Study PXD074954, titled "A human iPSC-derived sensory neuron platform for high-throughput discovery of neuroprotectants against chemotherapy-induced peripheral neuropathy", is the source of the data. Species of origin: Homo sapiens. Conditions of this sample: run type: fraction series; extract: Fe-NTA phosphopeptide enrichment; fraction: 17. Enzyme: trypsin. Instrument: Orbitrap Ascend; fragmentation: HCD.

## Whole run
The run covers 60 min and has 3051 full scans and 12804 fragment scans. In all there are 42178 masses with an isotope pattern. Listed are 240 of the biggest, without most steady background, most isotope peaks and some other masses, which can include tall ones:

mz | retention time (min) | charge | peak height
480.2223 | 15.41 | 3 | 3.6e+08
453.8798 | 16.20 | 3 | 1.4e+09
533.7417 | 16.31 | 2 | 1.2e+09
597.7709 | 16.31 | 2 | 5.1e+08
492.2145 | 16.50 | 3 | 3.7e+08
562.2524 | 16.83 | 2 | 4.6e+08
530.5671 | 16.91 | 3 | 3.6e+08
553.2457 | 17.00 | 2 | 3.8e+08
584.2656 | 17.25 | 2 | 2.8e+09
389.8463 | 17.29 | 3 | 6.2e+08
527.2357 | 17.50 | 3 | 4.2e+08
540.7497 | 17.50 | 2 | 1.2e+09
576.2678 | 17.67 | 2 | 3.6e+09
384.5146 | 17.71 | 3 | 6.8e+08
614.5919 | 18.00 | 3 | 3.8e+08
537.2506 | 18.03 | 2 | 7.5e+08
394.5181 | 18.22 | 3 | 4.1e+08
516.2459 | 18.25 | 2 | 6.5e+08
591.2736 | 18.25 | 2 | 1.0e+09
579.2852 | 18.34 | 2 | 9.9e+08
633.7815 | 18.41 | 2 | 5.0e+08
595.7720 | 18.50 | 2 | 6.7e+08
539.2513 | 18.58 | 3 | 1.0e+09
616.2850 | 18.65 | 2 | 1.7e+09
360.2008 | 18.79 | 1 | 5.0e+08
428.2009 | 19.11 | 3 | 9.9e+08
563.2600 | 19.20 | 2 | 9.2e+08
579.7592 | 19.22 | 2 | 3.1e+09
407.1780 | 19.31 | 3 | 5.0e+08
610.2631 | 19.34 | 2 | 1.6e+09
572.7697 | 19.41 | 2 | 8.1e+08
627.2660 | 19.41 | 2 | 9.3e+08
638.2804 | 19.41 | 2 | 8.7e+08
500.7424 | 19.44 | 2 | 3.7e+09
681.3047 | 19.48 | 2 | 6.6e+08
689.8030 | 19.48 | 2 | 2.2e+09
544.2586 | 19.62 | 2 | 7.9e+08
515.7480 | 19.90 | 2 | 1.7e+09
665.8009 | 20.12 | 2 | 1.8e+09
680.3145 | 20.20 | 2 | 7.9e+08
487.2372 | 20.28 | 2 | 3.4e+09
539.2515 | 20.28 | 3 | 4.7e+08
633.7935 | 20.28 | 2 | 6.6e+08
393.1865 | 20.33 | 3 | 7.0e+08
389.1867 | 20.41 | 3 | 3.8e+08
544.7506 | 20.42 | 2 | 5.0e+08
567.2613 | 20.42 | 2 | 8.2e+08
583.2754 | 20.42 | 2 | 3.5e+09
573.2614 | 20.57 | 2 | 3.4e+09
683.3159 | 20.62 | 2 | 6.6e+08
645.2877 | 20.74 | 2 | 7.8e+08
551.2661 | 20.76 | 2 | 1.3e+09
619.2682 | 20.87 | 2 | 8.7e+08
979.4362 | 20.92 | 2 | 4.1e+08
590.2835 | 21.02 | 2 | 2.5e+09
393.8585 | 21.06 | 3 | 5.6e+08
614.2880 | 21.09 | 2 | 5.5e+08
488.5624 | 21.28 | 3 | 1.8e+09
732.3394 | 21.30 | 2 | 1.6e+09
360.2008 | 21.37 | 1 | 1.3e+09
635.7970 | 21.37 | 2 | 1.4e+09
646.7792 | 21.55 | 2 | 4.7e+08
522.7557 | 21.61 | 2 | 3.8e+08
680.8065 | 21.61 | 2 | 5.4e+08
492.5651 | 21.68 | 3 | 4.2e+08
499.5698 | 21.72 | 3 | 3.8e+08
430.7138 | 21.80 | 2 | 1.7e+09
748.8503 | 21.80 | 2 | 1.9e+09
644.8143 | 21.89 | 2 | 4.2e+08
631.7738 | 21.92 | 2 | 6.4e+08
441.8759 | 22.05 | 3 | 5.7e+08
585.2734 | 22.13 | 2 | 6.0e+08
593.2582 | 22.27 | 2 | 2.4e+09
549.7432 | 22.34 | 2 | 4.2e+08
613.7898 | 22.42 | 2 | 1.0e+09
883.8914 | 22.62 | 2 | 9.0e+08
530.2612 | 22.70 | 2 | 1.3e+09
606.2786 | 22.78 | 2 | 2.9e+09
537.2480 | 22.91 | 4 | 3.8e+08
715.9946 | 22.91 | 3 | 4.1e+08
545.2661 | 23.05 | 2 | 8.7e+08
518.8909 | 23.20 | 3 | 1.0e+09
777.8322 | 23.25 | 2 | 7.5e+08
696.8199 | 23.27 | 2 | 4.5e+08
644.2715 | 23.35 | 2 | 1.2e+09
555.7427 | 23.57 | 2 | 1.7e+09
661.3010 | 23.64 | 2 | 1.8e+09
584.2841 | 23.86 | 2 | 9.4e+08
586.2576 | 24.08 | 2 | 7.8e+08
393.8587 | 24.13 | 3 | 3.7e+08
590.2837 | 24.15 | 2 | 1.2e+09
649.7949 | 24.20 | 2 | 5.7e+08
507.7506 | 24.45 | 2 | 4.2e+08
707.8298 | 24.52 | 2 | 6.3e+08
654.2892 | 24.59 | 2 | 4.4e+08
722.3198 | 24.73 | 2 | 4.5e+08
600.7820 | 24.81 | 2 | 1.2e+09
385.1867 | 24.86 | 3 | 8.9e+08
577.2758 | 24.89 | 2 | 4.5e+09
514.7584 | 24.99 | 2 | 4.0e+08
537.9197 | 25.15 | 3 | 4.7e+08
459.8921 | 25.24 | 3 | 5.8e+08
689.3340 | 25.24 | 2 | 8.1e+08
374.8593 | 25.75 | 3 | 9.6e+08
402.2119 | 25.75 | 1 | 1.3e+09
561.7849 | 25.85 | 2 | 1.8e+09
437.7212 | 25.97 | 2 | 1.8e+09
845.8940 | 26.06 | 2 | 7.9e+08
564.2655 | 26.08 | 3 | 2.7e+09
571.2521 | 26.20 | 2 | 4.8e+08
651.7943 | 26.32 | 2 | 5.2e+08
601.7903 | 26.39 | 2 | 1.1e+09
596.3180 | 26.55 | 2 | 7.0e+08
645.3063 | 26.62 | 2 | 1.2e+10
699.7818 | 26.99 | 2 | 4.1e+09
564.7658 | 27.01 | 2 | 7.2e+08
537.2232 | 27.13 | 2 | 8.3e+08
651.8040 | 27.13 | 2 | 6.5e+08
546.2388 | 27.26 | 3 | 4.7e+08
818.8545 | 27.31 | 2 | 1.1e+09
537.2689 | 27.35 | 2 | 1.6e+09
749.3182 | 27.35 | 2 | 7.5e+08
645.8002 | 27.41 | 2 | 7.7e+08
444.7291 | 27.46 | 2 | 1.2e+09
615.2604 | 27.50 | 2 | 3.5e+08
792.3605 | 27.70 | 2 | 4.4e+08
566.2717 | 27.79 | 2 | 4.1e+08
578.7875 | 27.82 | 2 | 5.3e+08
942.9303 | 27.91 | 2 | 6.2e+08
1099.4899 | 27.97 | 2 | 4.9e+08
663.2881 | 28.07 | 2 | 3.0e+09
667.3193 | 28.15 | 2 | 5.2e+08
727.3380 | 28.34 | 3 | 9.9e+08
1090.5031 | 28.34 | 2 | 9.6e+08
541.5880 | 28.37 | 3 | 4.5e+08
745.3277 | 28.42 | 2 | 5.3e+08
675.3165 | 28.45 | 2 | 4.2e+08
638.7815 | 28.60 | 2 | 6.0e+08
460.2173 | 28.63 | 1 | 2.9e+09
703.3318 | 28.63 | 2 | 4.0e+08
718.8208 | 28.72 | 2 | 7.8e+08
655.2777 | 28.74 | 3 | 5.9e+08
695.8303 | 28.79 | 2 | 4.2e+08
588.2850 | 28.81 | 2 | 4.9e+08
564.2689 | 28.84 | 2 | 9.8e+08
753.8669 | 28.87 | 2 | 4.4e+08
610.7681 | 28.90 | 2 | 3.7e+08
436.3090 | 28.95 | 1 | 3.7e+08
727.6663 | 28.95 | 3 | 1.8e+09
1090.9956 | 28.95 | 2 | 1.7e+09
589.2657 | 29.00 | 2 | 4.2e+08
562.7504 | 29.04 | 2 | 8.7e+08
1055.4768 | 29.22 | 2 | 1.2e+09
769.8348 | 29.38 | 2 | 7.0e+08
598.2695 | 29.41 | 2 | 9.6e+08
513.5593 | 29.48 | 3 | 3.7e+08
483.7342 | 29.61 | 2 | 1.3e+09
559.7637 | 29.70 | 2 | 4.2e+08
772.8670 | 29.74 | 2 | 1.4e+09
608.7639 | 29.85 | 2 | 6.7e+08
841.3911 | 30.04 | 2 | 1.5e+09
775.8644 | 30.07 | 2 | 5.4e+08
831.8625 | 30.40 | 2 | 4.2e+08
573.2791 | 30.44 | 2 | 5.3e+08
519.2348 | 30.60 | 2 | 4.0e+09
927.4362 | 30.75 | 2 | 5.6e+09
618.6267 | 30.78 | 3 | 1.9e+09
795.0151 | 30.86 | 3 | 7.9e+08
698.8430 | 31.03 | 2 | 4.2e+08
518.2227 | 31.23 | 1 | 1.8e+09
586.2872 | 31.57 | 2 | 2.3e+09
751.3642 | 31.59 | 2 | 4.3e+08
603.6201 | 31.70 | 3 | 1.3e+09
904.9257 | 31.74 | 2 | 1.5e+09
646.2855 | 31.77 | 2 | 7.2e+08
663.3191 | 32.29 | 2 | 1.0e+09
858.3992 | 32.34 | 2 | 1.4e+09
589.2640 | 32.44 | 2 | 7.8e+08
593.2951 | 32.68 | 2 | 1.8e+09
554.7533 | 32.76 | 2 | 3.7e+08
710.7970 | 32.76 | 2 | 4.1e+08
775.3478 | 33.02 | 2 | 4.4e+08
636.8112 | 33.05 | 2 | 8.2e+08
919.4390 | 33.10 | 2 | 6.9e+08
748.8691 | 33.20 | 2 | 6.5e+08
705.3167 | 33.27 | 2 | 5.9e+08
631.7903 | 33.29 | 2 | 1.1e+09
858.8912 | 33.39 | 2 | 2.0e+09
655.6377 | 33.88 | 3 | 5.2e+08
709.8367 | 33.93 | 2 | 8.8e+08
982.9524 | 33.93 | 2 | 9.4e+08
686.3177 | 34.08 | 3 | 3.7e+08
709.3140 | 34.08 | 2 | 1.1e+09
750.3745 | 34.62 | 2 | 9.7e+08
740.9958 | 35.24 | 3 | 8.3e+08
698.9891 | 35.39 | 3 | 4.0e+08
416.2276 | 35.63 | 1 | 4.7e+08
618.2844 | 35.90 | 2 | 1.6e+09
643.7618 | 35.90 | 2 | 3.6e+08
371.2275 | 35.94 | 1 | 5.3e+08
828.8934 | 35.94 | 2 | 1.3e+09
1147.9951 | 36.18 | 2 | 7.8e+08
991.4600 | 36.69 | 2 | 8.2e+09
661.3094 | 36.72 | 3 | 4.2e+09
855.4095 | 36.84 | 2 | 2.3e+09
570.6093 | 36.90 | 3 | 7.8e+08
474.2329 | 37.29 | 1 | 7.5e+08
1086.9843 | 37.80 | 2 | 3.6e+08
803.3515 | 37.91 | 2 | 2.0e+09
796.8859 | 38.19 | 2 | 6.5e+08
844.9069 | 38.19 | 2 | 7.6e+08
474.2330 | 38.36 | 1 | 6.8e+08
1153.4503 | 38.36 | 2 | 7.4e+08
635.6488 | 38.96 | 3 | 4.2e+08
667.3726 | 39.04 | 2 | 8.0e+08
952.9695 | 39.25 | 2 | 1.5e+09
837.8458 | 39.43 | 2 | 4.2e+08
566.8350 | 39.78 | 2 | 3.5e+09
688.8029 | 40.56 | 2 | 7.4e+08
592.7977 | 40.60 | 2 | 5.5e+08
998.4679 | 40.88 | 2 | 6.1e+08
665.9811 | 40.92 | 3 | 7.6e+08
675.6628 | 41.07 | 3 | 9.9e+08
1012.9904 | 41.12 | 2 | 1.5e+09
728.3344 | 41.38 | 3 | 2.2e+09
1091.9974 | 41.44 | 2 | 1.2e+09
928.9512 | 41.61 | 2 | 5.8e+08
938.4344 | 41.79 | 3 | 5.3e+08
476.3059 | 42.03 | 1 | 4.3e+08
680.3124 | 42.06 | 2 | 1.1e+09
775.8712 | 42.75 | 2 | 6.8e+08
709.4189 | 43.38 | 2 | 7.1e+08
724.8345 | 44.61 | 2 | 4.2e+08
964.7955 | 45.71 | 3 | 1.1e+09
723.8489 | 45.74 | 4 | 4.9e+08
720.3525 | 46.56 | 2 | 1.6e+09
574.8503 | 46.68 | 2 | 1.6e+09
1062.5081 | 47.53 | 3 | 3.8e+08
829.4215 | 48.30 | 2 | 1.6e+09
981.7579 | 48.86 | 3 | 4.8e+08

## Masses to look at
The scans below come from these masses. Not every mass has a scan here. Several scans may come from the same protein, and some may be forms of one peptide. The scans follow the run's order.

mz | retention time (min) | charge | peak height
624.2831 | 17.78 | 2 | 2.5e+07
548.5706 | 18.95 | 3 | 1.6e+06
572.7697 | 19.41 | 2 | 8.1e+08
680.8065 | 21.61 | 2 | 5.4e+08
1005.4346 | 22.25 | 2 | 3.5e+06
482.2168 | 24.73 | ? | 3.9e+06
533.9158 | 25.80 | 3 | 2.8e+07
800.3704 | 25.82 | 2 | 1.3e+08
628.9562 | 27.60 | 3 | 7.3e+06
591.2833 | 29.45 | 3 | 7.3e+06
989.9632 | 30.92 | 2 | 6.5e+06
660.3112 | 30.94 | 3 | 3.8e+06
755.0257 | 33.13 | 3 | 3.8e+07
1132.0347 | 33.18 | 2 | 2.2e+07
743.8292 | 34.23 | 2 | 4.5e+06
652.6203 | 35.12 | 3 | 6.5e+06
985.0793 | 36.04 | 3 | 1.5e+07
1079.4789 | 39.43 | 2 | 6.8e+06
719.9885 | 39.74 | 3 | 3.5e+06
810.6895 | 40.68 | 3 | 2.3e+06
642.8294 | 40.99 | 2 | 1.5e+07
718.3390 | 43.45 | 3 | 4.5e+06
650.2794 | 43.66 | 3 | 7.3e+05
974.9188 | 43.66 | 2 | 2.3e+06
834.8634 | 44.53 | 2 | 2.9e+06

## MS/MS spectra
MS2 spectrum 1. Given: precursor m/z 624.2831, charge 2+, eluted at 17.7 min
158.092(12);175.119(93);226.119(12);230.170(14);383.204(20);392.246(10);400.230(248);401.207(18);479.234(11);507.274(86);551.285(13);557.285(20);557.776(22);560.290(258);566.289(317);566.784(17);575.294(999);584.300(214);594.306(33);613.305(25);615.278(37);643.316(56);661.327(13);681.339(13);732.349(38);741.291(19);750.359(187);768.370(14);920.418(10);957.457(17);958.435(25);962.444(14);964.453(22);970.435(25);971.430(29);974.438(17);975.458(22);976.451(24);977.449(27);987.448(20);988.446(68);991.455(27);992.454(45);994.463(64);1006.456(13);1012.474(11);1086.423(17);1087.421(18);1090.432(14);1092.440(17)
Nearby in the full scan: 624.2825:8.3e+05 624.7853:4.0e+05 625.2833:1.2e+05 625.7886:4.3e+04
Putative IDs: {"(+304.21)-SDSSS(+79.97)PQR": "99%"}
Source protein: T-complex protein 11-like protein 1 (TCP11L1, Q9NUJ3)
Peak identities:
175.119  y1
400.230  y3
741.291  y6
392.246  b1
507.274  b2
594.306  b3
681.339  b4
158.092  y1-NH3
383.204  y3-NH3
643.316  y6-H3PO4
750.359  b5-H3PO4
575.294  prec-H3PO4^2
615.278  prec-H2O^2
226.119  internal PQ

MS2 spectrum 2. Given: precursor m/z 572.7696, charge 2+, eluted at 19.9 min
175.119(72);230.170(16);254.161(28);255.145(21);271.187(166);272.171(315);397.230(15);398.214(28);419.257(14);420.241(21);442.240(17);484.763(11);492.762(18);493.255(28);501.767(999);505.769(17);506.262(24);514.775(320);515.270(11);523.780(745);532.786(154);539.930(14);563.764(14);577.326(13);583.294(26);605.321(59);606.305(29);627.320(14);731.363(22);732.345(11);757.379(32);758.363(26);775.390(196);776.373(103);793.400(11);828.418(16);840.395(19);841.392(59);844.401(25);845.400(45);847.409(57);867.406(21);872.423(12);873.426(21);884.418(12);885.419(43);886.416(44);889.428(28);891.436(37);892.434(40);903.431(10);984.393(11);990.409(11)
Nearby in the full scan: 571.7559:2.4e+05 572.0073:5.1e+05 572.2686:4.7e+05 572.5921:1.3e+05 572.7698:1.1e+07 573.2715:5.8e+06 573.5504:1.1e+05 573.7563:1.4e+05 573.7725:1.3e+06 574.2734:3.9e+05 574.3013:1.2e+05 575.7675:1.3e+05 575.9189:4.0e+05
Putative IDs: {"(+304.21)-NGETS(+79.97)PR": "95%"}
Source protein: Gamma-adducin (ADD3, Q9UEY8)
Peak identities:
175.119  y1
272.171  y2
419.257  b1
605.321  b3
254.161  y2-H2O
255.145  y2-NH3
442.240  y4-H3PO4
775.390  b5-H3PO4
577.326  a3
523.780  prec-H3PO4^2
563.764  prec-H2O^2

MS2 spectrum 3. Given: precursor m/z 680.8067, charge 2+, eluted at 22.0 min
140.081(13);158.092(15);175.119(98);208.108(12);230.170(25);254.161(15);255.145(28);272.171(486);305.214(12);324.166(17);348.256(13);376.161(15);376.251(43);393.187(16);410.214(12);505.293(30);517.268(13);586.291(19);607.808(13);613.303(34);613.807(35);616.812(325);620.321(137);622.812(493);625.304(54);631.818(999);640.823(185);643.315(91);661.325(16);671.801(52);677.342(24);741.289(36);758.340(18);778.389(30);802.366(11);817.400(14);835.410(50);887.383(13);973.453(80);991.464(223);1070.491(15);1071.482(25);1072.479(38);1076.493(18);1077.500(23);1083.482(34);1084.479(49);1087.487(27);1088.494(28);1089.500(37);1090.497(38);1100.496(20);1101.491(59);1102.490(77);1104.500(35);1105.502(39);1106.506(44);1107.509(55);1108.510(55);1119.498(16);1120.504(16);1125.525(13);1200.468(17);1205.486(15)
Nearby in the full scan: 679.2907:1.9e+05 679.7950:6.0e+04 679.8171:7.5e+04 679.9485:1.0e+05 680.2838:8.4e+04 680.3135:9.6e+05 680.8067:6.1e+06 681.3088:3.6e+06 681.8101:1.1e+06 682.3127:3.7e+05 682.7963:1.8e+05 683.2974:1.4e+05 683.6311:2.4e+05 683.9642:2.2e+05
Putative IDs: {"(+304.21)-APAMC(+57.02)SS(+79.97)PR": "95%"}
Source protein: Isoform 2 of Phospholipid phosphatase-related protein type 2 (PLPPR2, Q96GM1-2)
Peak identities:
175.119  y1
272.171  y2
376.251  b1
835.410  b5
158.092  y1-NH3
254.161  y2-H2O
255.145  y2-NH3
887.383  y8-H3PO4
817.400  b5-H2O
991.464  b7-H3PO4
348.256  a1
631.818  prec-H3PO4^2
671.801  prec-H2O^2
305.214  whole tag

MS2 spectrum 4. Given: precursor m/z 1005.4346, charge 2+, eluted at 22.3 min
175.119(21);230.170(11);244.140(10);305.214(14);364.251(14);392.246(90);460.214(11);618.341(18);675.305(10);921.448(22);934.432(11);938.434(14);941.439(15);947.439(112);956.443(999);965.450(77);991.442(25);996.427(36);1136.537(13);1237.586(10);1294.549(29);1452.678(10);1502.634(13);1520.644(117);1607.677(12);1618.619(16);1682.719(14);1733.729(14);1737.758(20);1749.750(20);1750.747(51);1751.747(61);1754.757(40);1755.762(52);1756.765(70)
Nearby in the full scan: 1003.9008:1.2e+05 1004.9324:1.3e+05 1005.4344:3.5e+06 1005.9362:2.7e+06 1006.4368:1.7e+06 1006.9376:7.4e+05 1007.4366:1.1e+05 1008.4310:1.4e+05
Putative IDs: {"(+304.21)-SPESSESQTSQSES(+79.97)R": "90%", "(+304.21)-SPESSESQTSQS(+79.97)ESR": "10%"}
Source protein: Actin remodeling regulator NHS (NHS, Q6T4R5)
Peak identities (first sequence):
175.119  y1
1618.619  y14
392.246  b1
618.341  b3
921.448  b6
1136.537  b8
1237.586  b9
1452.678  b11
244.140  y2-H3PO4
460.214  y4-H3PO4
675.305  y6-H3PO4
991.442  y9-H3PO4
1294.549  y12-H3PO4
1520.644  y14-H3PO4
1737.758  b14-H3PO4
364.251  a1
956.443  prec-H3PO4^2
996.427  prec-H2O^2
305.214  whole tag

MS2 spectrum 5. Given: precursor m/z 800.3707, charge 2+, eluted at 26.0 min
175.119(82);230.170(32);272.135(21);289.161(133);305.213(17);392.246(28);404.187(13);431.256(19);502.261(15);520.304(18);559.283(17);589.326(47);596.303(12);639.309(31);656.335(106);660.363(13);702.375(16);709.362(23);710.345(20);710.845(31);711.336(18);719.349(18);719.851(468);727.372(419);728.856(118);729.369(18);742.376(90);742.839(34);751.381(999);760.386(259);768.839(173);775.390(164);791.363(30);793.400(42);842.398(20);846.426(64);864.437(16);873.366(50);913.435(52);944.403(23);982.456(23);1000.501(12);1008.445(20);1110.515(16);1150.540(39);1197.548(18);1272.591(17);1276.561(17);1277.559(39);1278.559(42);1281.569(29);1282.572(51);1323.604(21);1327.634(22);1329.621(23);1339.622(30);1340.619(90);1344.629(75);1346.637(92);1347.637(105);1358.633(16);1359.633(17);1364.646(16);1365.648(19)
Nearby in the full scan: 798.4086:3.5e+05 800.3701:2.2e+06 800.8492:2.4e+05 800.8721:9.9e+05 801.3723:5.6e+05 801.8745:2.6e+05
Putative IDs: {"(+304.21)-SQS(+79.97)ADAPGPTER": "99%"}
Source protein: Homer protein homolog 3 (HOMER3, Q9NSC5)
Peak identities:
175.119  y1
502.261  y4
559.283  y5
656.335  y6
727.372  y7
842.398  y8
913.435  y9
392.246  b1
520.304  b2
873.366  b5
944.403  b6
639.309  y6-NH3
709.362  y7-H2O
710.345  y7-NH3
982.456  y10-H3PO4
1110.515  y11-H3PO4
589.326  b3-H3PO4
660.363  b4-H3PO4
775.390  b5-H3PO4
846.426  b6-H3PO4
1000.501  b8-H3PO4
1278.559  b10-H2O
1327.634  b11-H3PO4
751.381  prec-H3PO4^2
791.363  prec-H2O^2
305.213  whole tag

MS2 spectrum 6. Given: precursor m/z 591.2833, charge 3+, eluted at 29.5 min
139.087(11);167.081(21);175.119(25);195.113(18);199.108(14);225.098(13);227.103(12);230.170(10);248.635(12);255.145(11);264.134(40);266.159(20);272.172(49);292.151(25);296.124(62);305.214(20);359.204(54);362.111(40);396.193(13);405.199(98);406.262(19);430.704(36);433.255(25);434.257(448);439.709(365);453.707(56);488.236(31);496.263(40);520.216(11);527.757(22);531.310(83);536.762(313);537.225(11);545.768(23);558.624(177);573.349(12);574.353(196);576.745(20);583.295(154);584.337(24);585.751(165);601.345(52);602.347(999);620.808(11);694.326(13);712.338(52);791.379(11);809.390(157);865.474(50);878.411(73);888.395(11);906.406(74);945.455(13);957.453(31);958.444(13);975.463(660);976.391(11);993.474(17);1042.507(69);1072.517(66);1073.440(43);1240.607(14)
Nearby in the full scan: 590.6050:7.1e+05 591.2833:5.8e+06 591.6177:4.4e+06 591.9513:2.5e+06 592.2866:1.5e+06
Putative IDs: {"(+304.21)-EPAPPS(+79.97)PESHSPR": "99%"}
Source protein: Acyl-CoA-binding domain-containing protein 4 (ACBD4, Q8NC06)
Peak identities:
175.119  y1
272.172  y2
359.204  y3
496.263  y4
248.635  y4^2
583.295  y5
292.151  y5^2
712.338  y6
809.390  y7
405.199  y7^2
976.391  y8
1073.440  y9
537.225  y9^2
585.751  y10^2
434.257  b1
531.310  b2
602.347  b3
255.145  y2-NH3
694.326  y6-H2O
791.379  y7-H2O
396.193  y7-H2O^2
878.411  y8-H3PO4
439.709  y8-H3PO4^2
975.463  y9-H3PO4
488.236  y9-H3PO4^2
1072.517  y10-H3PO4
536.762  y10-H3PO4^2
576.745  y10-H2O^2
1240.607  y12-H3PO4
620.808  y12-H3PO4^2
584.337  b3-H2O
865.474  b6-H3PO4
406.262  a1
574.353  a3
558.624  prec-H3PO4^3
195.113  internal PP
199.108  internal PE-CO
225.098  internal SH
227.103  internal PE
362.111  internal PPS(+79.97)
305.214  whole tag

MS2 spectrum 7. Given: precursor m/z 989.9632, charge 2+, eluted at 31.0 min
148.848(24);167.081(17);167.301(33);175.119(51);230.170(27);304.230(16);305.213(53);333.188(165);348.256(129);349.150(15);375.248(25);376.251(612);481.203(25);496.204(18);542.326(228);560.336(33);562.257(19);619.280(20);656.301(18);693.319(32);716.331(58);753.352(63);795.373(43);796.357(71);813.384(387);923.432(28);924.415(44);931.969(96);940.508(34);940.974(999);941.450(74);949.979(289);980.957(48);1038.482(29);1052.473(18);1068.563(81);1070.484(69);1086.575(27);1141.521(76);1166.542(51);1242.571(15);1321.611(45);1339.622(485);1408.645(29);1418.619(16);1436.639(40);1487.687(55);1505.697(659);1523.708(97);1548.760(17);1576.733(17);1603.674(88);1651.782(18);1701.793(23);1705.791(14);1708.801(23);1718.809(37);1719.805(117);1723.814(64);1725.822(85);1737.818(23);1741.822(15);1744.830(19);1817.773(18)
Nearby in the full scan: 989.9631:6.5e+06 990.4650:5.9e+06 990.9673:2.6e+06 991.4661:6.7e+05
Putative IDs: {"(+304.21)-APS(+79.97)PTAEQPPGGGDSAR": "99%"}
Source protein: NGFI-A-binding protein 2 (NAB2, Q15742)
Peak identities:
175.119  y1
333.188  y3
562.257  y6
619.280  y7
716.331  y8
813.384  y9
941.450  y10
1070.484  y11
1141.521  y12
1242.571  y13
1339.622  y14
1603.674  y16
376.251  b1
1038.482  b7
1166.542  b8
795.373  y9-H2O
796.357  y9-NH3
923.432  y10-H2O
924.415  y10-NH3
1052.473  y11-H2O
1321.611  y14-H2O
1408.645  y15-H3PO4
1505.697  y16-H3PO4
753.352  y16-H3PO4^2
542.326  b3-H3PO4
940.508  b7-H3PO4
1068.563  b8-H3PO4
1548.760  b14-H3PO4
348.256  a1
940.974  prec-H3PO4^2
980.957  prec-H2O^2
481.203  internal PPGGGD
305.213  whole tag

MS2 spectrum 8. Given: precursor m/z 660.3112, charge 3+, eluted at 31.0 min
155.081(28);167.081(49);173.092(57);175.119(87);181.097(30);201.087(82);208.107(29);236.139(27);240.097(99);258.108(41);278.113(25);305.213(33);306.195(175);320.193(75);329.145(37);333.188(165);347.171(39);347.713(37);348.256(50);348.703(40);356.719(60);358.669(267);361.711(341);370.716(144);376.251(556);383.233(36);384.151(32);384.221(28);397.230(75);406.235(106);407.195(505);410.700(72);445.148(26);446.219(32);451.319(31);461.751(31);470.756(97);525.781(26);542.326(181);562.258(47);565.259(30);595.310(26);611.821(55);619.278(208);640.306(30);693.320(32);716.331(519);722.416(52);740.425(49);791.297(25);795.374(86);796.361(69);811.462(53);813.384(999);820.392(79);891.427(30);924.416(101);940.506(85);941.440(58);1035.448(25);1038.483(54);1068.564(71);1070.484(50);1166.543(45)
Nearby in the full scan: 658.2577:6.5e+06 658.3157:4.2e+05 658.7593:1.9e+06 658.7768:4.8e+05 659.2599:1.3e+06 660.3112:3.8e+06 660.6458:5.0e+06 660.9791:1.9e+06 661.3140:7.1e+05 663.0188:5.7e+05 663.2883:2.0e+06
Same neutral mass as scan 7, in a different charge state and at about the same time. Recurring here: scan 7's y1, y3, y6, y7, y8, y9, y10 and y11.
Putative IDs: {"(+304.21)-APS(+79.97)PTAEQPPGGGDSAR": "99%"}
Source protein: NGFI-A-binding protein 2 (NAB2, Q15742)
Peak identities:
175.119  y1
333.188  y3
562.258  y6
619.278  y7
716.331  y8
358.669  y8^2
813.384  y9
407.195  y9^2
941.440  y10
1070.484  y11
376.251  b1
640.306  b3
1038.483  b7
1166.543  b8
795.374  y9-H2O
796.361  y9-NH3
924.416  y10-NH3
542.326  b3-H3PO4
740.425  b5-H3PO4
820.392  b5-H2O
811.462  b6-H3PO4
891.427  b6-H2O
940.506  b7-H3PO4
1068.564  b8-H3PO4
348.256  a1
155.081  internal PG
173.092  internal TA
201.087  internal AE
240.097  internal EQ-H2O
258.108  internal EQ
329.145  internal AEQ
384.151  internal PGGGD
305.213  whole tag

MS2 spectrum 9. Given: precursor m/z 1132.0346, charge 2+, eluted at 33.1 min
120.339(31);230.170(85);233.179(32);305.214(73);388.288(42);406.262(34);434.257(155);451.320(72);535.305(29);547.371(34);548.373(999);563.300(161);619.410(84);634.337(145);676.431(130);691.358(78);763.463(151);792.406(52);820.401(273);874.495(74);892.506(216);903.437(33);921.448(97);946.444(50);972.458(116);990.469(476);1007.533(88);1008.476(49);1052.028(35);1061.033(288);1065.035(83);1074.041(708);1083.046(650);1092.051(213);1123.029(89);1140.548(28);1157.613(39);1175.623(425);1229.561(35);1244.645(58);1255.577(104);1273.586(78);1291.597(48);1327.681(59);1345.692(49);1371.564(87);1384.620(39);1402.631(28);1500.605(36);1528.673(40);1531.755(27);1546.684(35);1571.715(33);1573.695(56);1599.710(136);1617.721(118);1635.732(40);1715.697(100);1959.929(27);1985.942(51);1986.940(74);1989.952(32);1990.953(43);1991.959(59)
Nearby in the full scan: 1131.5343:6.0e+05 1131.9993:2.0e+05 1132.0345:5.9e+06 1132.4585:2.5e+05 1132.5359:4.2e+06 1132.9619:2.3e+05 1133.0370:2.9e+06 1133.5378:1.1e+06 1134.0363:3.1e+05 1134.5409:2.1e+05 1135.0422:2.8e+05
Putative IDs: {"(+304.21)-EEAGETS(+79.97)PADESGAPK(+304.21)": "99%"}
Source protein: Zinc fingers and homeoboxes protein 1 (ZHX1, Q9UKY1)
Peak identities:
451.320  y1
548.373  y2
619.410  y3
676.431  y4
763.463  y5
892.506  y6
1007.533  y7
1175.623  y9
434.257  b1
563.300  b2
634.337  b3
691.358  b4
820.401  b5
921.448  b6
1371.564  b10
1500.605  b11
1715.697  b14
874.495  y6-H2O
1157.613  y9-H2O
1244.645  y10-H3PO4
1345.692  y11-H3PO4
1531.755  y13-H3PO4
903.437  b6-H2O
990.469  b7-H3PO4
1273.586  b10-H3PO4
1402.631  b11-H3PO4
1546.684  b13-H3PO4
1617.721  b14-H3PO4
406.262  a1
535.305  a2
792.406  a5
1083.046  prec-H3PO4^2
1123.029  prec-H2O^2
305.214  whole tag

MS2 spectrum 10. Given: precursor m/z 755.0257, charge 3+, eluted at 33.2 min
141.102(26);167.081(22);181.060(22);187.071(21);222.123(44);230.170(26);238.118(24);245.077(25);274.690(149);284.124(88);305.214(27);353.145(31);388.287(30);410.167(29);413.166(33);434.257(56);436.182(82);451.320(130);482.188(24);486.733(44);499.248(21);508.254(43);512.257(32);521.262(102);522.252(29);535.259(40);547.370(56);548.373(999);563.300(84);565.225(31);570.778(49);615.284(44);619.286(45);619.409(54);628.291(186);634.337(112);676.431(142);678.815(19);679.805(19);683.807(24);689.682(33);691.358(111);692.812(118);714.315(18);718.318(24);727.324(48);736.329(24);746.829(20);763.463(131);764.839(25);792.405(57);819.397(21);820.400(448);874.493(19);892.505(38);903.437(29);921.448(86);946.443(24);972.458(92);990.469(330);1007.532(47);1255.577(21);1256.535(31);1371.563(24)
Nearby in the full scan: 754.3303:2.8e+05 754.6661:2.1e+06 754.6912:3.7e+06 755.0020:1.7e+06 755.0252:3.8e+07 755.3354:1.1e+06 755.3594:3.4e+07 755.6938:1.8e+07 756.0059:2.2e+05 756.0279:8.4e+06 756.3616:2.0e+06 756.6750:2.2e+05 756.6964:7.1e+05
The same neutral mass as scan 9, at another charge and at about the same time. Shared peaks include that scan's b10, y1, y2, y3, y4, y5, y6 and y7.
Putative IDs: {"(+304.21)-EEAGETS(+79.97)PADESGAPK(+304.21)": "99%"}
Source protein: Zinc fingers and homeoboxes protein 1 (ZHX1, Q9UKY1)
Peak identities:
451.320  y1
548.373  y2
274.690  y2^2
619.409  y3
676.431  y4
763.463  y5
892.505  y6
1007.532  y7
434.257  b1
563.300  b2
634.337  b3
691.358  b4
820.400  b5
921.448  b6
1256.535  b9
1371.563  b10
874.493  y6-H2O
903.437  b6-H2O
990.469  b7-H3PO4
792.405  a5
187.071  internal GE
245.077  internal DE
284.124  internal PAD
413.166  internal PADE
305.214  whole tag

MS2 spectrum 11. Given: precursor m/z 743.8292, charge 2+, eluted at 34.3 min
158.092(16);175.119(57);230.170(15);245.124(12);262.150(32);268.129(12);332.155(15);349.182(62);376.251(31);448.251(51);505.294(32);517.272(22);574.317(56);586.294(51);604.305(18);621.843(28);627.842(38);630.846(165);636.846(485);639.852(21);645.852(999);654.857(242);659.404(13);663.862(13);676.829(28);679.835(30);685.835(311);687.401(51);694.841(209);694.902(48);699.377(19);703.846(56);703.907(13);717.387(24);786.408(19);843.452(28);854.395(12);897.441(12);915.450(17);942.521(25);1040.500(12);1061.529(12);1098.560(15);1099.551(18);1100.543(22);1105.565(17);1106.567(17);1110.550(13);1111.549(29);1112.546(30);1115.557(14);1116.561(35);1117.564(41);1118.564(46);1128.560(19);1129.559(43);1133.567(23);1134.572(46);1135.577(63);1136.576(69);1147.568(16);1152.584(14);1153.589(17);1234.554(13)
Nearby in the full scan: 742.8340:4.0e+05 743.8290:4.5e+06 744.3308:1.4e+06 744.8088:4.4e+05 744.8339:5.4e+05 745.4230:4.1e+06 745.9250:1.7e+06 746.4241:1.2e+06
Putative IDs: {"(+304.21)-AES(+79.97)LSS(+79.97)VSSR": "50%", "(+304.21)-AES(+79.97)LS(+79.97)SVSSR": "45%"}
Source protein: Kinesin-like protein KIF26B (KIF26B, Q2KJY2)
Peak identities (first sequence):
175.119  y1
262.150  y2
349.182  y3
448.251  y4
376.251  b1
505.294  b2
158.092  y1-NH3
245.124  y2-NH3
332.155  y3-NH3
517.272  y5-H3PO4
604.305  y6-H3PO4
717.387  y7-H3PO4
574.317  b3-H3PO4
687.401  b4-H3PO4
854.395  b5-H2O
1040.500  b7-H3PO4
694.841  prec-H3PO4^2

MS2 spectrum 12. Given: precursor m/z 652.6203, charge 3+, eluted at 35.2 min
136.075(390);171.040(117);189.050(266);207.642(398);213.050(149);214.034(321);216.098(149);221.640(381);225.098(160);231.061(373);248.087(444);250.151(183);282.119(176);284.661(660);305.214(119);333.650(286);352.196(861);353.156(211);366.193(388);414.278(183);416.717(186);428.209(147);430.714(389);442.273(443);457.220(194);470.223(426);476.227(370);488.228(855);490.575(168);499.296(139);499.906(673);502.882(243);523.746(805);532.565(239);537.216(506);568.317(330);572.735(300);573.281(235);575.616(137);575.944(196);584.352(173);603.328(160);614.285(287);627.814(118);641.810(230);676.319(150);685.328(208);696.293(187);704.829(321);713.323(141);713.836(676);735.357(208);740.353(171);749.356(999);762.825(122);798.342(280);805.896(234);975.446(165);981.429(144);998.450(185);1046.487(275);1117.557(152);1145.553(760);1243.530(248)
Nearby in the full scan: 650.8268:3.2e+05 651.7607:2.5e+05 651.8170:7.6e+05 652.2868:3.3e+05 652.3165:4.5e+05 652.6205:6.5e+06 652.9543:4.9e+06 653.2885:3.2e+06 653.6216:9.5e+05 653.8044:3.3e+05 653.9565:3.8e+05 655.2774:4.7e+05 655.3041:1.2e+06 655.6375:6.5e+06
Putative IDs: {"(+304.21)-HGS(+79.97)YEDAVHSGALND": "99%"}
Source protein: T-complex protein 1 subunit alpha (TCP1, P17987)
Peak identities:
248.087  y2
713.323  y7
998.450  y10
442.273  b1
221.640  b1^2
499.296  b2
250.151  b2^2
333.650  b3^2
537.216  b6^2
572.735  b7^2
1243.530  b8
762.825  b11^2
798.342  b12^2
231.061  y2-NH3
696.293  y7-NH3
981.429  y10-NH3
568.317  b3-H3PO4
284.661  b3-H3PO4^2
366.193  b4-H3PO4^2
430.714  b5-H3PO4^2
975.446  b6-H3PO4
488.228  b6-H3PO4^2
1046.487  b7-H3PO4
523.746  b7-H3PO4^2
1145.553  b8-H3PO4
573.281  b8-H3PO4^2
641.810  b9-H3PO4^2
685.328  b10-H3PO4^2
713.836  b11-H3PO4^2
749.356  b12-H3PO4^2
805.896  b13-H3PO4^2
414.278  a1
216.098  internal SGA
225.098  internal HS
282.119  internal HSG
353.156  internal HSGA
136.075  immonium Y
305.214  whole tag

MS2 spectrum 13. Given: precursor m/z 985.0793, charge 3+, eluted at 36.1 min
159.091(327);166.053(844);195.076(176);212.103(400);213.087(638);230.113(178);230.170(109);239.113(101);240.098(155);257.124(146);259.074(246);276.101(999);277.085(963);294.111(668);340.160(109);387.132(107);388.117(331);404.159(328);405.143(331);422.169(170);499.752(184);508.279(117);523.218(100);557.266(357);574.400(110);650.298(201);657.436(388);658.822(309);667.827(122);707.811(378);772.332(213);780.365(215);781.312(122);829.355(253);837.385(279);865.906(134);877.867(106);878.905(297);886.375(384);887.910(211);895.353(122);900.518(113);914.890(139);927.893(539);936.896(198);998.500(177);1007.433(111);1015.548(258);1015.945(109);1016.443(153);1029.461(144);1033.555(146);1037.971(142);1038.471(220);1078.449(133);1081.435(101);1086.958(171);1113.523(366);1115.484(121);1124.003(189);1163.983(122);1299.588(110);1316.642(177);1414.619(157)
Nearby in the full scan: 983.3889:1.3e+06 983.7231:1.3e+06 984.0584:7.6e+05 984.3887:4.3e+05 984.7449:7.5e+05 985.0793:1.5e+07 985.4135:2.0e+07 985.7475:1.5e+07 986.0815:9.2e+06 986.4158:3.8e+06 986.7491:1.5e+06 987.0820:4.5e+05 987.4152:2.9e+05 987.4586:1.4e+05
Putative IDs: {"(+304.21)-LRT(+79.97)QDDGEDENNTWNGNSTQQM(+15.99)": "99%"}
Source protein: UBX domain-containing protein 4 (UBXN4, Q92575)
Peak identities:
166.053  y1
294.111  y2
422.169  y3
523.218  y4
781.312  y7
895.353  y8
1081.435  y9
574.400  b2
998.500  b5
499.752  b5^2
1113.523  b6
557.266  b6^2
1299.588  b8
650.298  b8^2
1414.619  b9
707.811  b9^2
772.332  b10^2
829.355  b11^2
886.375  b12^2
936.896  b13^2
1086.958  b15^2
230.113  y2-CH4SO
276.101  y2-H2O
277.085  y2-NH3
404.159  y3-H2O
405.143  y3-NH3
657.436  b3-H3PO4
900.518  b5-H3PO4
1015.548  b6-H3PO4
508.279  b6-H3PO4^2
1316.642  b9-H3PO4
658.822  b9-H3PO4^2
780.365  b11-H3PO4^2
837.385  b12-H3PO4^2
877.867  b12-NH3^2
887.910  b13-H3PO4^2
927.893  b13-H2O^2
1037.971  b15-H3PO4^2
1078.449  b15-NH3^2
1163.983  b17-NH3^2
257.124  internal QQ
159.091  immonium W
1038.471  b15-H3PO4^2 isotope

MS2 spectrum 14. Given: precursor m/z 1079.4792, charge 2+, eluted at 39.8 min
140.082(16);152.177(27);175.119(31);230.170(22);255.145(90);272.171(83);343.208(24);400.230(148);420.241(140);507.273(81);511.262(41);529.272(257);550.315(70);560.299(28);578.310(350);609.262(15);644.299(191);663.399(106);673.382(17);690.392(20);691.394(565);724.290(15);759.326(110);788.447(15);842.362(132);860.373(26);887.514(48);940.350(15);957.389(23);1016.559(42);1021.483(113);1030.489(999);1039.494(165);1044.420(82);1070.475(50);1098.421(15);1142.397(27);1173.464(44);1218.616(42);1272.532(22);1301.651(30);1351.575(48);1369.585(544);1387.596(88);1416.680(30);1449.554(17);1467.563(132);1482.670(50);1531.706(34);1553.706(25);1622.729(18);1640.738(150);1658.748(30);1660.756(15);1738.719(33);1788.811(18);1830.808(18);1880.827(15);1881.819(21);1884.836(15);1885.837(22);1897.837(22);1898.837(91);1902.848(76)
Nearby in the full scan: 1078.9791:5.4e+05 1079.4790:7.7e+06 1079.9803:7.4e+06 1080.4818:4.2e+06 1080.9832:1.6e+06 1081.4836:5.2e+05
Putative IDs: {"(+304.21)-DSAIPVESDT(+79.97)DDEGAPR": "99%"}
Source protein: 60S ribosomal export protein NMD3 (NMD3, Q96D46)
Peak identities:
175.119  y1
272.171  y2
343.208  y3
400.230  y4
529.272  y5
644.299  y6
759.326  y7
1142.397  y10
1467.563  y13
1738.719  y16
420.241  b1
507.273  b2
578.310  b3
691.394  b4
788.447  b5
887.514  b6
1016.559  b7
1218.616  b9
255.145  y2-NH3
511.262  y5-H2O
842.362  y8-H3PO4
957.389  y9-H3PO4
1044.420  y10-H3PO4
1173.464  y11-H3PO4
1272.532  y12-H3PO4
1369.585  y13-H3PO4
1449.554  y13-H2O
1482.670  y14-H3PO4
1553.706  y15-H3PO4
1640.738  y16-H3PO4
560.299  b3-H2O
673.382  b4-H2O
1301.651  b10-H3PO4
1416.680  b11-H3PO4
1531.706  b12-H3PO4
1660.756  b13-H3PO4
1788.811  b15-H3PO4
550.315  a3
663.399  a4
1030.489  prec-H3PO4^2
1070.475  prec-H2O^2

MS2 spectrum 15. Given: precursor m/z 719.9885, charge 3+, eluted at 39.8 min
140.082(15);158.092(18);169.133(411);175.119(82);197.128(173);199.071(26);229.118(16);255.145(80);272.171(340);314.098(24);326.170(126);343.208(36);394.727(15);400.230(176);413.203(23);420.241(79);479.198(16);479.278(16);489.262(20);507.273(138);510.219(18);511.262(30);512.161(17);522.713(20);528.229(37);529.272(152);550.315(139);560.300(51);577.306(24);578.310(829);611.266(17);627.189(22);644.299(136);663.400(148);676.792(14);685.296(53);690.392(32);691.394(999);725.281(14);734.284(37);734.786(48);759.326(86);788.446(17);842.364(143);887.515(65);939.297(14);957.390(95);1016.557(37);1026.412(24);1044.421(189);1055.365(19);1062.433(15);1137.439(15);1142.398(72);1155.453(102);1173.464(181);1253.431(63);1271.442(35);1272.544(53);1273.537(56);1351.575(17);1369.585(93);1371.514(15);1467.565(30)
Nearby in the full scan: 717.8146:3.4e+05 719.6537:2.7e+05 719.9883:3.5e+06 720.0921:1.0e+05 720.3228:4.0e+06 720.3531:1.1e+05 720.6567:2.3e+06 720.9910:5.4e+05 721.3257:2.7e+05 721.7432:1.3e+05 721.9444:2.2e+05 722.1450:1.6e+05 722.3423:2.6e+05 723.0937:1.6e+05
The same neutral mass as scan 14, at another charge and at about the same time. Shared peaks include scan 14's y2, y3, y4, y5, y6, y7, y10 and y13.
Putative IDs: {"(+304.21)-DSAIPVESDT(+79.97)DDEGAPR": "99%"}
Source protein: 60S ribosomal export protein NMD3 (NMD3, Q96D46)
Peak identities:
175.119  y1
272.171  y2
343.208  y3
400.230  y4
529.272  y5
644.299  y6
759.326  y7
1055.365  y9
1142.398  y10
1271.442  y11
1467.565  y13
734.284  y13^2
420.241  b1
507.273  b2
578.310  b3
691.394  b4
788.446  b5
887.515  b6
1016.557  b7
158.092  y1-NH3
255.145  y2-NH3
511.262  y5-H2O
842.364  y8-H3PO4
957.390  y9-H3PO4
479.198  y9-H3PO4^2
1044.421  y10-H3PO4
522.713  y10-H3PO4^2
1173.464  y11-H3PO4
1253.431  y11-H2O
1369.585  y13-H3PO4
685.296  y13-H3PO4^2
725.281  y13-H2O^2
489.262  b2-H2O
560.300  b3-H2O
479.278  a2
550.315  a3
663.400  a4
169.133  internal PV-CO
197.128  internal PV
229.118  internal VE
326.170  internal PVE
413.203  internal PVES
528.229  internal PVESD
734.786  y13^2 isotope

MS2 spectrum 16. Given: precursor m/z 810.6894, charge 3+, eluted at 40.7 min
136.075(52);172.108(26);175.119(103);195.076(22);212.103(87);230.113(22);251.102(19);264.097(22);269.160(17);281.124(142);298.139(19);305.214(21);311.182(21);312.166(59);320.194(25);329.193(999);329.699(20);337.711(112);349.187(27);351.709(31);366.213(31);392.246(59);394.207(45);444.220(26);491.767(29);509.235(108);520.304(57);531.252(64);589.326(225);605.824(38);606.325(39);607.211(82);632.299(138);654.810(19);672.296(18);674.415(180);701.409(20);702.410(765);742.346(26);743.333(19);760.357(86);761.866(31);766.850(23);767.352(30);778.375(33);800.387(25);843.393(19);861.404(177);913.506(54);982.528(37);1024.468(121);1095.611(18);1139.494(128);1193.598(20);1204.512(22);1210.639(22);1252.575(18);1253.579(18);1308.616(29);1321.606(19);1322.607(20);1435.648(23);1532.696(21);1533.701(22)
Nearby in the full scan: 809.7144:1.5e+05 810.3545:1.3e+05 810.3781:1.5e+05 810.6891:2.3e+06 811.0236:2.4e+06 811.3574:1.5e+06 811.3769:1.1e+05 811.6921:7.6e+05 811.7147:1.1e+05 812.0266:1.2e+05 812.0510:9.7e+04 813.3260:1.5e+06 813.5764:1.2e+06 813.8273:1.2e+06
Putative IDs: {"(+304.21)-SQS(+79.97)LPNS(+79.97)LDYTQTSDPGR": "99%"}
Source protein: Regulator of microtubule dynamics protein 3 (RMDN3, Q96TC7)
Peak identities:
175.119  y1
329.193  y3
444.220  y4
531.252  y5
632.299  y6
760.357  y7
861.404  y8
1024.468  y9
1139.494  y10
1252.575  y11
392.246  b1
520.304  b2
800.387  b4
311.182  y3-H2O
312.166  y3-NH3
742.346  y7-H2O
743.333  y7-NH3
843.393  y8-H2O
1321.606  y12-H3PO4
1435.648  y13-H3PO4
1532.696  y14-H3PO4
766.850  y14-H3PO4^2
589.326  b3-H3PO4
702.410  b4-H3PO4
913.506  b6-H3PO4
1308.616  b9-H3PO4
212.103  internal PN
230.113  internal TQ
607.211  internal PNS(+79.97)LD
136.075  immonium Y
305.214  whole tag
767.352  y14-H3PO4^2 isotope
1253.579  y11 isotope
1322.607  y12-H3PO4 isotope
1533.701  y14-H3PO4 isotope

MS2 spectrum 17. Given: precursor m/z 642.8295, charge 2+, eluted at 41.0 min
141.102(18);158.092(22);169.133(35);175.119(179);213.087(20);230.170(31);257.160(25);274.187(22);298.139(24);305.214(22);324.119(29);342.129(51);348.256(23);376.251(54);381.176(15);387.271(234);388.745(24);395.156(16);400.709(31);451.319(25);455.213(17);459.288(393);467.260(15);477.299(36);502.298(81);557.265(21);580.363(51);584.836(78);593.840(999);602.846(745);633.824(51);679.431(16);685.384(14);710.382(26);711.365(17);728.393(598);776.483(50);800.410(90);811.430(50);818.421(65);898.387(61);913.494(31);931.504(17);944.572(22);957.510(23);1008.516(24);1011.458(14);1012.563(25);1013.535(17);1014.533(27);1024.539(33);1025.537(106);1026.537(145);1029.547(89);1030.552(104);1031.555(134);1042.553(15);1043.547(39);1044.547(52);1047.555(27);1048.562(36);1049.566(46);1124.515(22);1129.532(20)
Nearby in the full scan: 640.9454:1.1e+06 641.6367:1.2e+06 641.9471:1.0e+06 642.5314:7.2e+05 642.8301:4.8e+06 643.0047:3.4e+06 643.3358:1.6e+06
Putative IDs: {"(+304.21)-AT(+79.97)PEDLVR": "99%"}
Source protein: Spindle and centriole-associated protein 1 (SPICE1, Q8N0Z3)
Peak identities:
175.119  y1
274.187  y2
387.271  y3
502.298  y4
728.393  y6
376.251  b1
557.265  b2
898.387  b5
158.092  y1-NH3
257.160  y2-NH3
710.382  y6-H2O
711.365  y6-NH3
811.430  y7-H3PO4
459.288  b2-H3PO4
685.384  b4-H3PO4
800.410  b5-H3PO4
913.494  b6-H3PO4
1012.563  b7-H3PO4
348.256  a1
593.840  prec-H3PO4^2
633.824  prec-H2O^2
324.119  internal PED-H2O
342.129  internal PED
455.213  internal PEDL
305.214  whole tag

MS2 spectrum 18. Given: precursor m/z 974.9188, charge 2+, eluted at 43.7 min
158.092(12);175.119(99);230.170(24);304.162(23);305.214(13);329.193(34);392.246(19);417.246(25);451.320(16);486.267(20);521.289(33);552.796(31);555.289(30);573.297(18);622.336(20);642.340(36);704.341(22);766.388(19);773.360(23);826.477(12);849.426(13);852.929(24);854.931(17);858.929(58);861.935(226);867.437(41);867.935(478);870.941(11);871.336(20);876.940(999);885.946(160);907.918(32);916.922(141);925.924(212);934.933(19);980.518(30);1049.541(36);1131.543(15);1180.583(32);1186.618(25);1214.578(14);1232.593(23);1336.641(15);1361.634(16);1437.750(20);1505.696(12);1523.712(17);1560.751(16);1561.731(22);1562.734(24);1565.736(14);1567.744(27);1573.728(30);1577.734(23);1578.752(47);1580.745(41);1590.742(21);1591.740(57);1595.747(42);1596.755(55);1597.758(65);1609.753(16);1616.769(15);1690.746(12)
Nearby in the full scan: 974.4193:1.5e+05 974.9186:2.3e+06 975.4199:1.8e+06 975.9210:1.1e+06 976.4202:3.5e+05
Putative IDs: {"(+304.21)-SETGSTIS(+79.97)MSS(+79.97)LER": "85%", "(+304.21)-SETGSTIS(+79.97)MS(+79.97)SLER": "15%"}
Source protein: Adhesion G protein-coupled receptor B3 (ADGRB3, O60242)
Peak identities (first sequence):
175.119  y1
304.162  y2
417.246  y3
392.246  b1
521.289  b2
622.336  b3
766.388  b5
867.437  b6
980.518  b7
158.092  y1-NH3
486.267  y4-H3PO4
573.297  y5-H3PO4
704.341  y6-H3PO4
871.336  y7-H3PO4
849.426  b6-H2O
1049.541  b8-H3PO4
1180.583  b9-H3PO4
925.924  prec-H3PO4^2
305.214  whole tag

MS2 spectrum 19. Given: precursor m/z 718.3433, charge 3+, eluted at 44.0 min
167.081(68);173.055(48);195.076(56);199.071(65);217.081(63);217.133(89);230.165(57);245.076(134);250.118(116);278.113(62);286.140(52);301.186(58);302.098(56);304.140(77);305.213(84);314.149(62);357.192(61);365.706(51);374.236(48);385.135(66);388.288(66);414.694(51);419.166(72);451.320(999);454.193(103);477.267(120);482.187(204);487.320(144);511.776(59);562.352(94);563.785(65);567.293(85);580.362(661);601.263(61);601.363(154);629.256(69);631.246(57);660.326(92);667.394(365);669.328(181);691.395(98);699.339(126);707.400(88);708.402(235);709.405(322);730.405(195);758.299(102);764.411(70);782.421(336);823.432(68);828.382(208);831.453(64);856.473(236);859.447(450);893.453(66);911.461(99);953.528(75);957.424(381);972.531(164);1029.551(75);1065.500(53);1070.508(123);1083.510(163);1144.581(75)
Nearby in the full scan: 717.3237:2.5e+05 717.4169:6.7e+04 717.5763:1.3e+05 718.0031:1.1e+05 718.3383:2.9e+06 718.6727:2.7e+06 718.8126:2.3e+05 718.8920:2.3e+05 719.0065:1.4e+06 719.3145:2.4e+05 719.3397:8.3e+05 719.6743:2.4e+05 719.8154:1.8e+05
Putative IDs: {"(+304.21)-S(+79.97)LNEELGDEDSEK(+304.21)": "99%"}
Source protein: Regulator of G-protein signaling 12 (RGS12, O14924)
Peak identities:
451.320  y1
580.362  y2
667.394  y3
782.421  y4
911.461  y5
1083.510  y7
699.339  b3
828.382  b4
957.424  b5
1070.508  b6
562.352  y2-H2O
764.411  y4-H2O
893.453  y5-H2O
1065.500  y7-H2O
487.320  b2-H3PO4
601.363  b3-H3PO4
730.405  b4-H3PO4
859.447  b5-H3PO4
972.531  b6-H3PO4
1029.551  b7-H3PO4
1144.581  b8-H3PO4
173.055  internal GD
199.071  internal SE-H2O
217.081  internal SE
245.076  internal DE
286.140  internal LGD
302.098  internal GDE
305.213  whole tag

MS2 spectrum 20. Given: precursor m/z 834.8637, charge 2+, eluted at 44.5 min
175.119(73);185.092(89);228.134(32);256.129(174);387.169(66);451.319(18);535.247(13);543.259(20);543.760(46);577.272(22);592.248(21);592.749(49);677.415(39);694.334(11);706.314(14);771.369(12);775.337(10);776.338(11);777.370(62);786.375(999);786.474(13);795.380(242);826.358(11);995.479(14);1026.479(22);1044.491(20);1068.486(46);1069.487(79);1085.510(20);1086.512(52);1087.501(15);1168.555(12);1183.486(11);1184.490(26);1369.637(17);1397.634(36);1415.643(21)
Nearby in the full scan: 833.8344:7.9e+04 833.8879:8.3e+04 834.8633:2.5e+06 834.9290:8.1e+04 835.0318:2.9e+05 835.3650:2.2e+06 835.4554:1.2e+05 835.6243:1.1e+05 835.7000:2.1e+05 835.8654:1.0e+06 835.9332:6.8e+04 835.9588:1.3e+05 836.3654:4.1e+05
Putative IDs: {"(+42.01)-AAAMVPGRS(+79.97)ESWER": "99%"}
Source protein: 5-hydroxymethyl-dUMP N-hydrolase (DNPH1, O43598)
Peak identities:
175.119  y1
577.272  y4
706.314  y5
1183.486  y9
592.248  y9^2
185.092  b2
256.129  b3
387.169  b4
775.337  y6-H3PO4
1085.510  y9-H3PO4
543.259  y9-H3PO4^2
228.134  a3

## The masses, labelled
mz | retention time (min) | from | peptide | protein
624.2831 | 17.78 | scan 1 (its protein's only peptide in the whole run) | (+304.21)-SDSSS(+79.97)PQR | TCP11L1 (rests on one peptide)
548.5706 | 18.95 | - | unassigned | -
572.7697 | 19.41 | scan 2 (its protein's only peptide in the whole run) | (+304.21)-NGETS(+79.97)PR | ADD3 (rests on one peptide)
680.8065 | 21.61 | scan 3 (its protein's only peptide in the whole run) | (+304.21)-APAMC(+57.02)SS(+79.97)PR | PLPPR2 (rests on one peptide)
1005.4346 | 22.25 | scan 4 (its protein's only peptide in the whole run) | (+304.21)-SPESSESQTSQSES(+79.97)R (site uncertain) | NHS (rests on one peptide)
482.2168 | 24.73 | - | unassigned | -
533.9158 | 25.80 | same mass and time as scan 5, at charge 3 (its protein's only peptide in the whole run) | (+304.21)-SQS(+79.97)ADAPGPTER | HOMER3 (rests on one peptide)
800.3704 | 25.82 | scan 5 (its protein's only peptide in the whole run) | (+304.21)-SQS(+79.97)ADAPGPTER | HOMER3 (rests on one peptide)
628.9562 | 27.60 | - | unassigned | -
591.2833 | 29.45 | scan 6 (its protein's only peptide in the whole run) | (+304.21)-EPAPPS(+79.97)PESHSPR | ACBD4 (rests on one peptide)
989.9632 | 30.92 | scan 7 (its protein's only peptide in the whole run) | (+304.21)-APS(+79.97)PTAEQPPGGGDSAR | NAB2 (rests on one peptide)
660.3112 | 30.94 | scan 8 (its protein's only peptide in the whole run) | (+304.21)-APS(+79.97)PTAEQPPGGGDSAR | NAB2 (rests on one peptide)
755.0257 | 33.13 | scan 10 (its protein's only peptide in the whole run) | (+304.21)-EEAGETS(+79.97)PADESGAPK(+304.21) | ZHX1 (rests on one peptide)
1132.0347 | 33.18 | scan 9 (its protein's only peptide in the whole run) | (+304.21)-EEAGETS(+79.97)PADESGAPK(+304.21) | ZHX1 (rests on one peptide)
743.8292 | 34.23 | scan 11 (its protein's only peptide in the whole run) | (+304.21)-AES(+79.97)LSS(+79.97)VSSR (site uncertain) | KIF26B (rests on one peptide)
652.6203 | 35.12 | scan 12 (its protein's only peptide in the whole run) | (+304.21)-HGS(+79.97)YEDAVHSGALND | TCP1 (rests on one peptide)
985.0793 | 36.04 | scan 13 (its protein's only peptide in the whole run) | (+304.21)-LRT(+79.97)QDDGEDENNTWNGNSTQQM(+15.99) | UBXN4 (rests on one peptide)
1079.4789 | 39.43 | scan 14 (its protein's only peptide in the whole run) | (+304.21)-DSAIPVESDT(+79.97)DDEGAPR | NMD3 (rests on one peptide)
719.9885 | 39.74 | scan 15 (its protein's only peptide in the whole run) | (+304.21)-DSAIPVESDT(+79.97)DDEGAPR | NMD3 (rests on one peptide)
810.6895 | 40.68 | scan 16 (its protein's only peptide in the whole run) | (+304.21)-SQS(+79.97)LPNS(+79.97)LDYTQTSDPGR | RMDN3 (rests on one peptide)
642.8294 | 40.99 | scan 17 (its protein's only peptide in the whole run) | (+304.21)-AT(+79.97)PEDLVR | SPICE1 (rests on one peptide)
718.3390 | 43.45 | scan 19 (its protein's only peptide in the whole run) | (+304.21)-S(+79.97)LNEELGDEDSEK(+304.21) | RGS12 (rests on one peptide)
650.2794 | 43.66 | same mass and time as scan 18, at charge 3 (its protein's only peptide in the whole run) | (+304.21)-SETGSTIS(+79.97)MSS(+79.97)LER (site uncertain) | ADGRB3 (rests on one peptide)
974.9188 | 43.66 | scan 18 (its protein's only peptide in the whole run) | (+304.21)-SETGSTIS(+79.97)MSS(+79.97)LER (site uncertain) | ADGRB3 (rests on one peptide)
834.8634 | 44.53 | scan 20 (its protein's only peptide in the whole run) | (+42.01)-AAAMVPGRS(+79.97)ESWER | DNPH1 (rests on one peptide)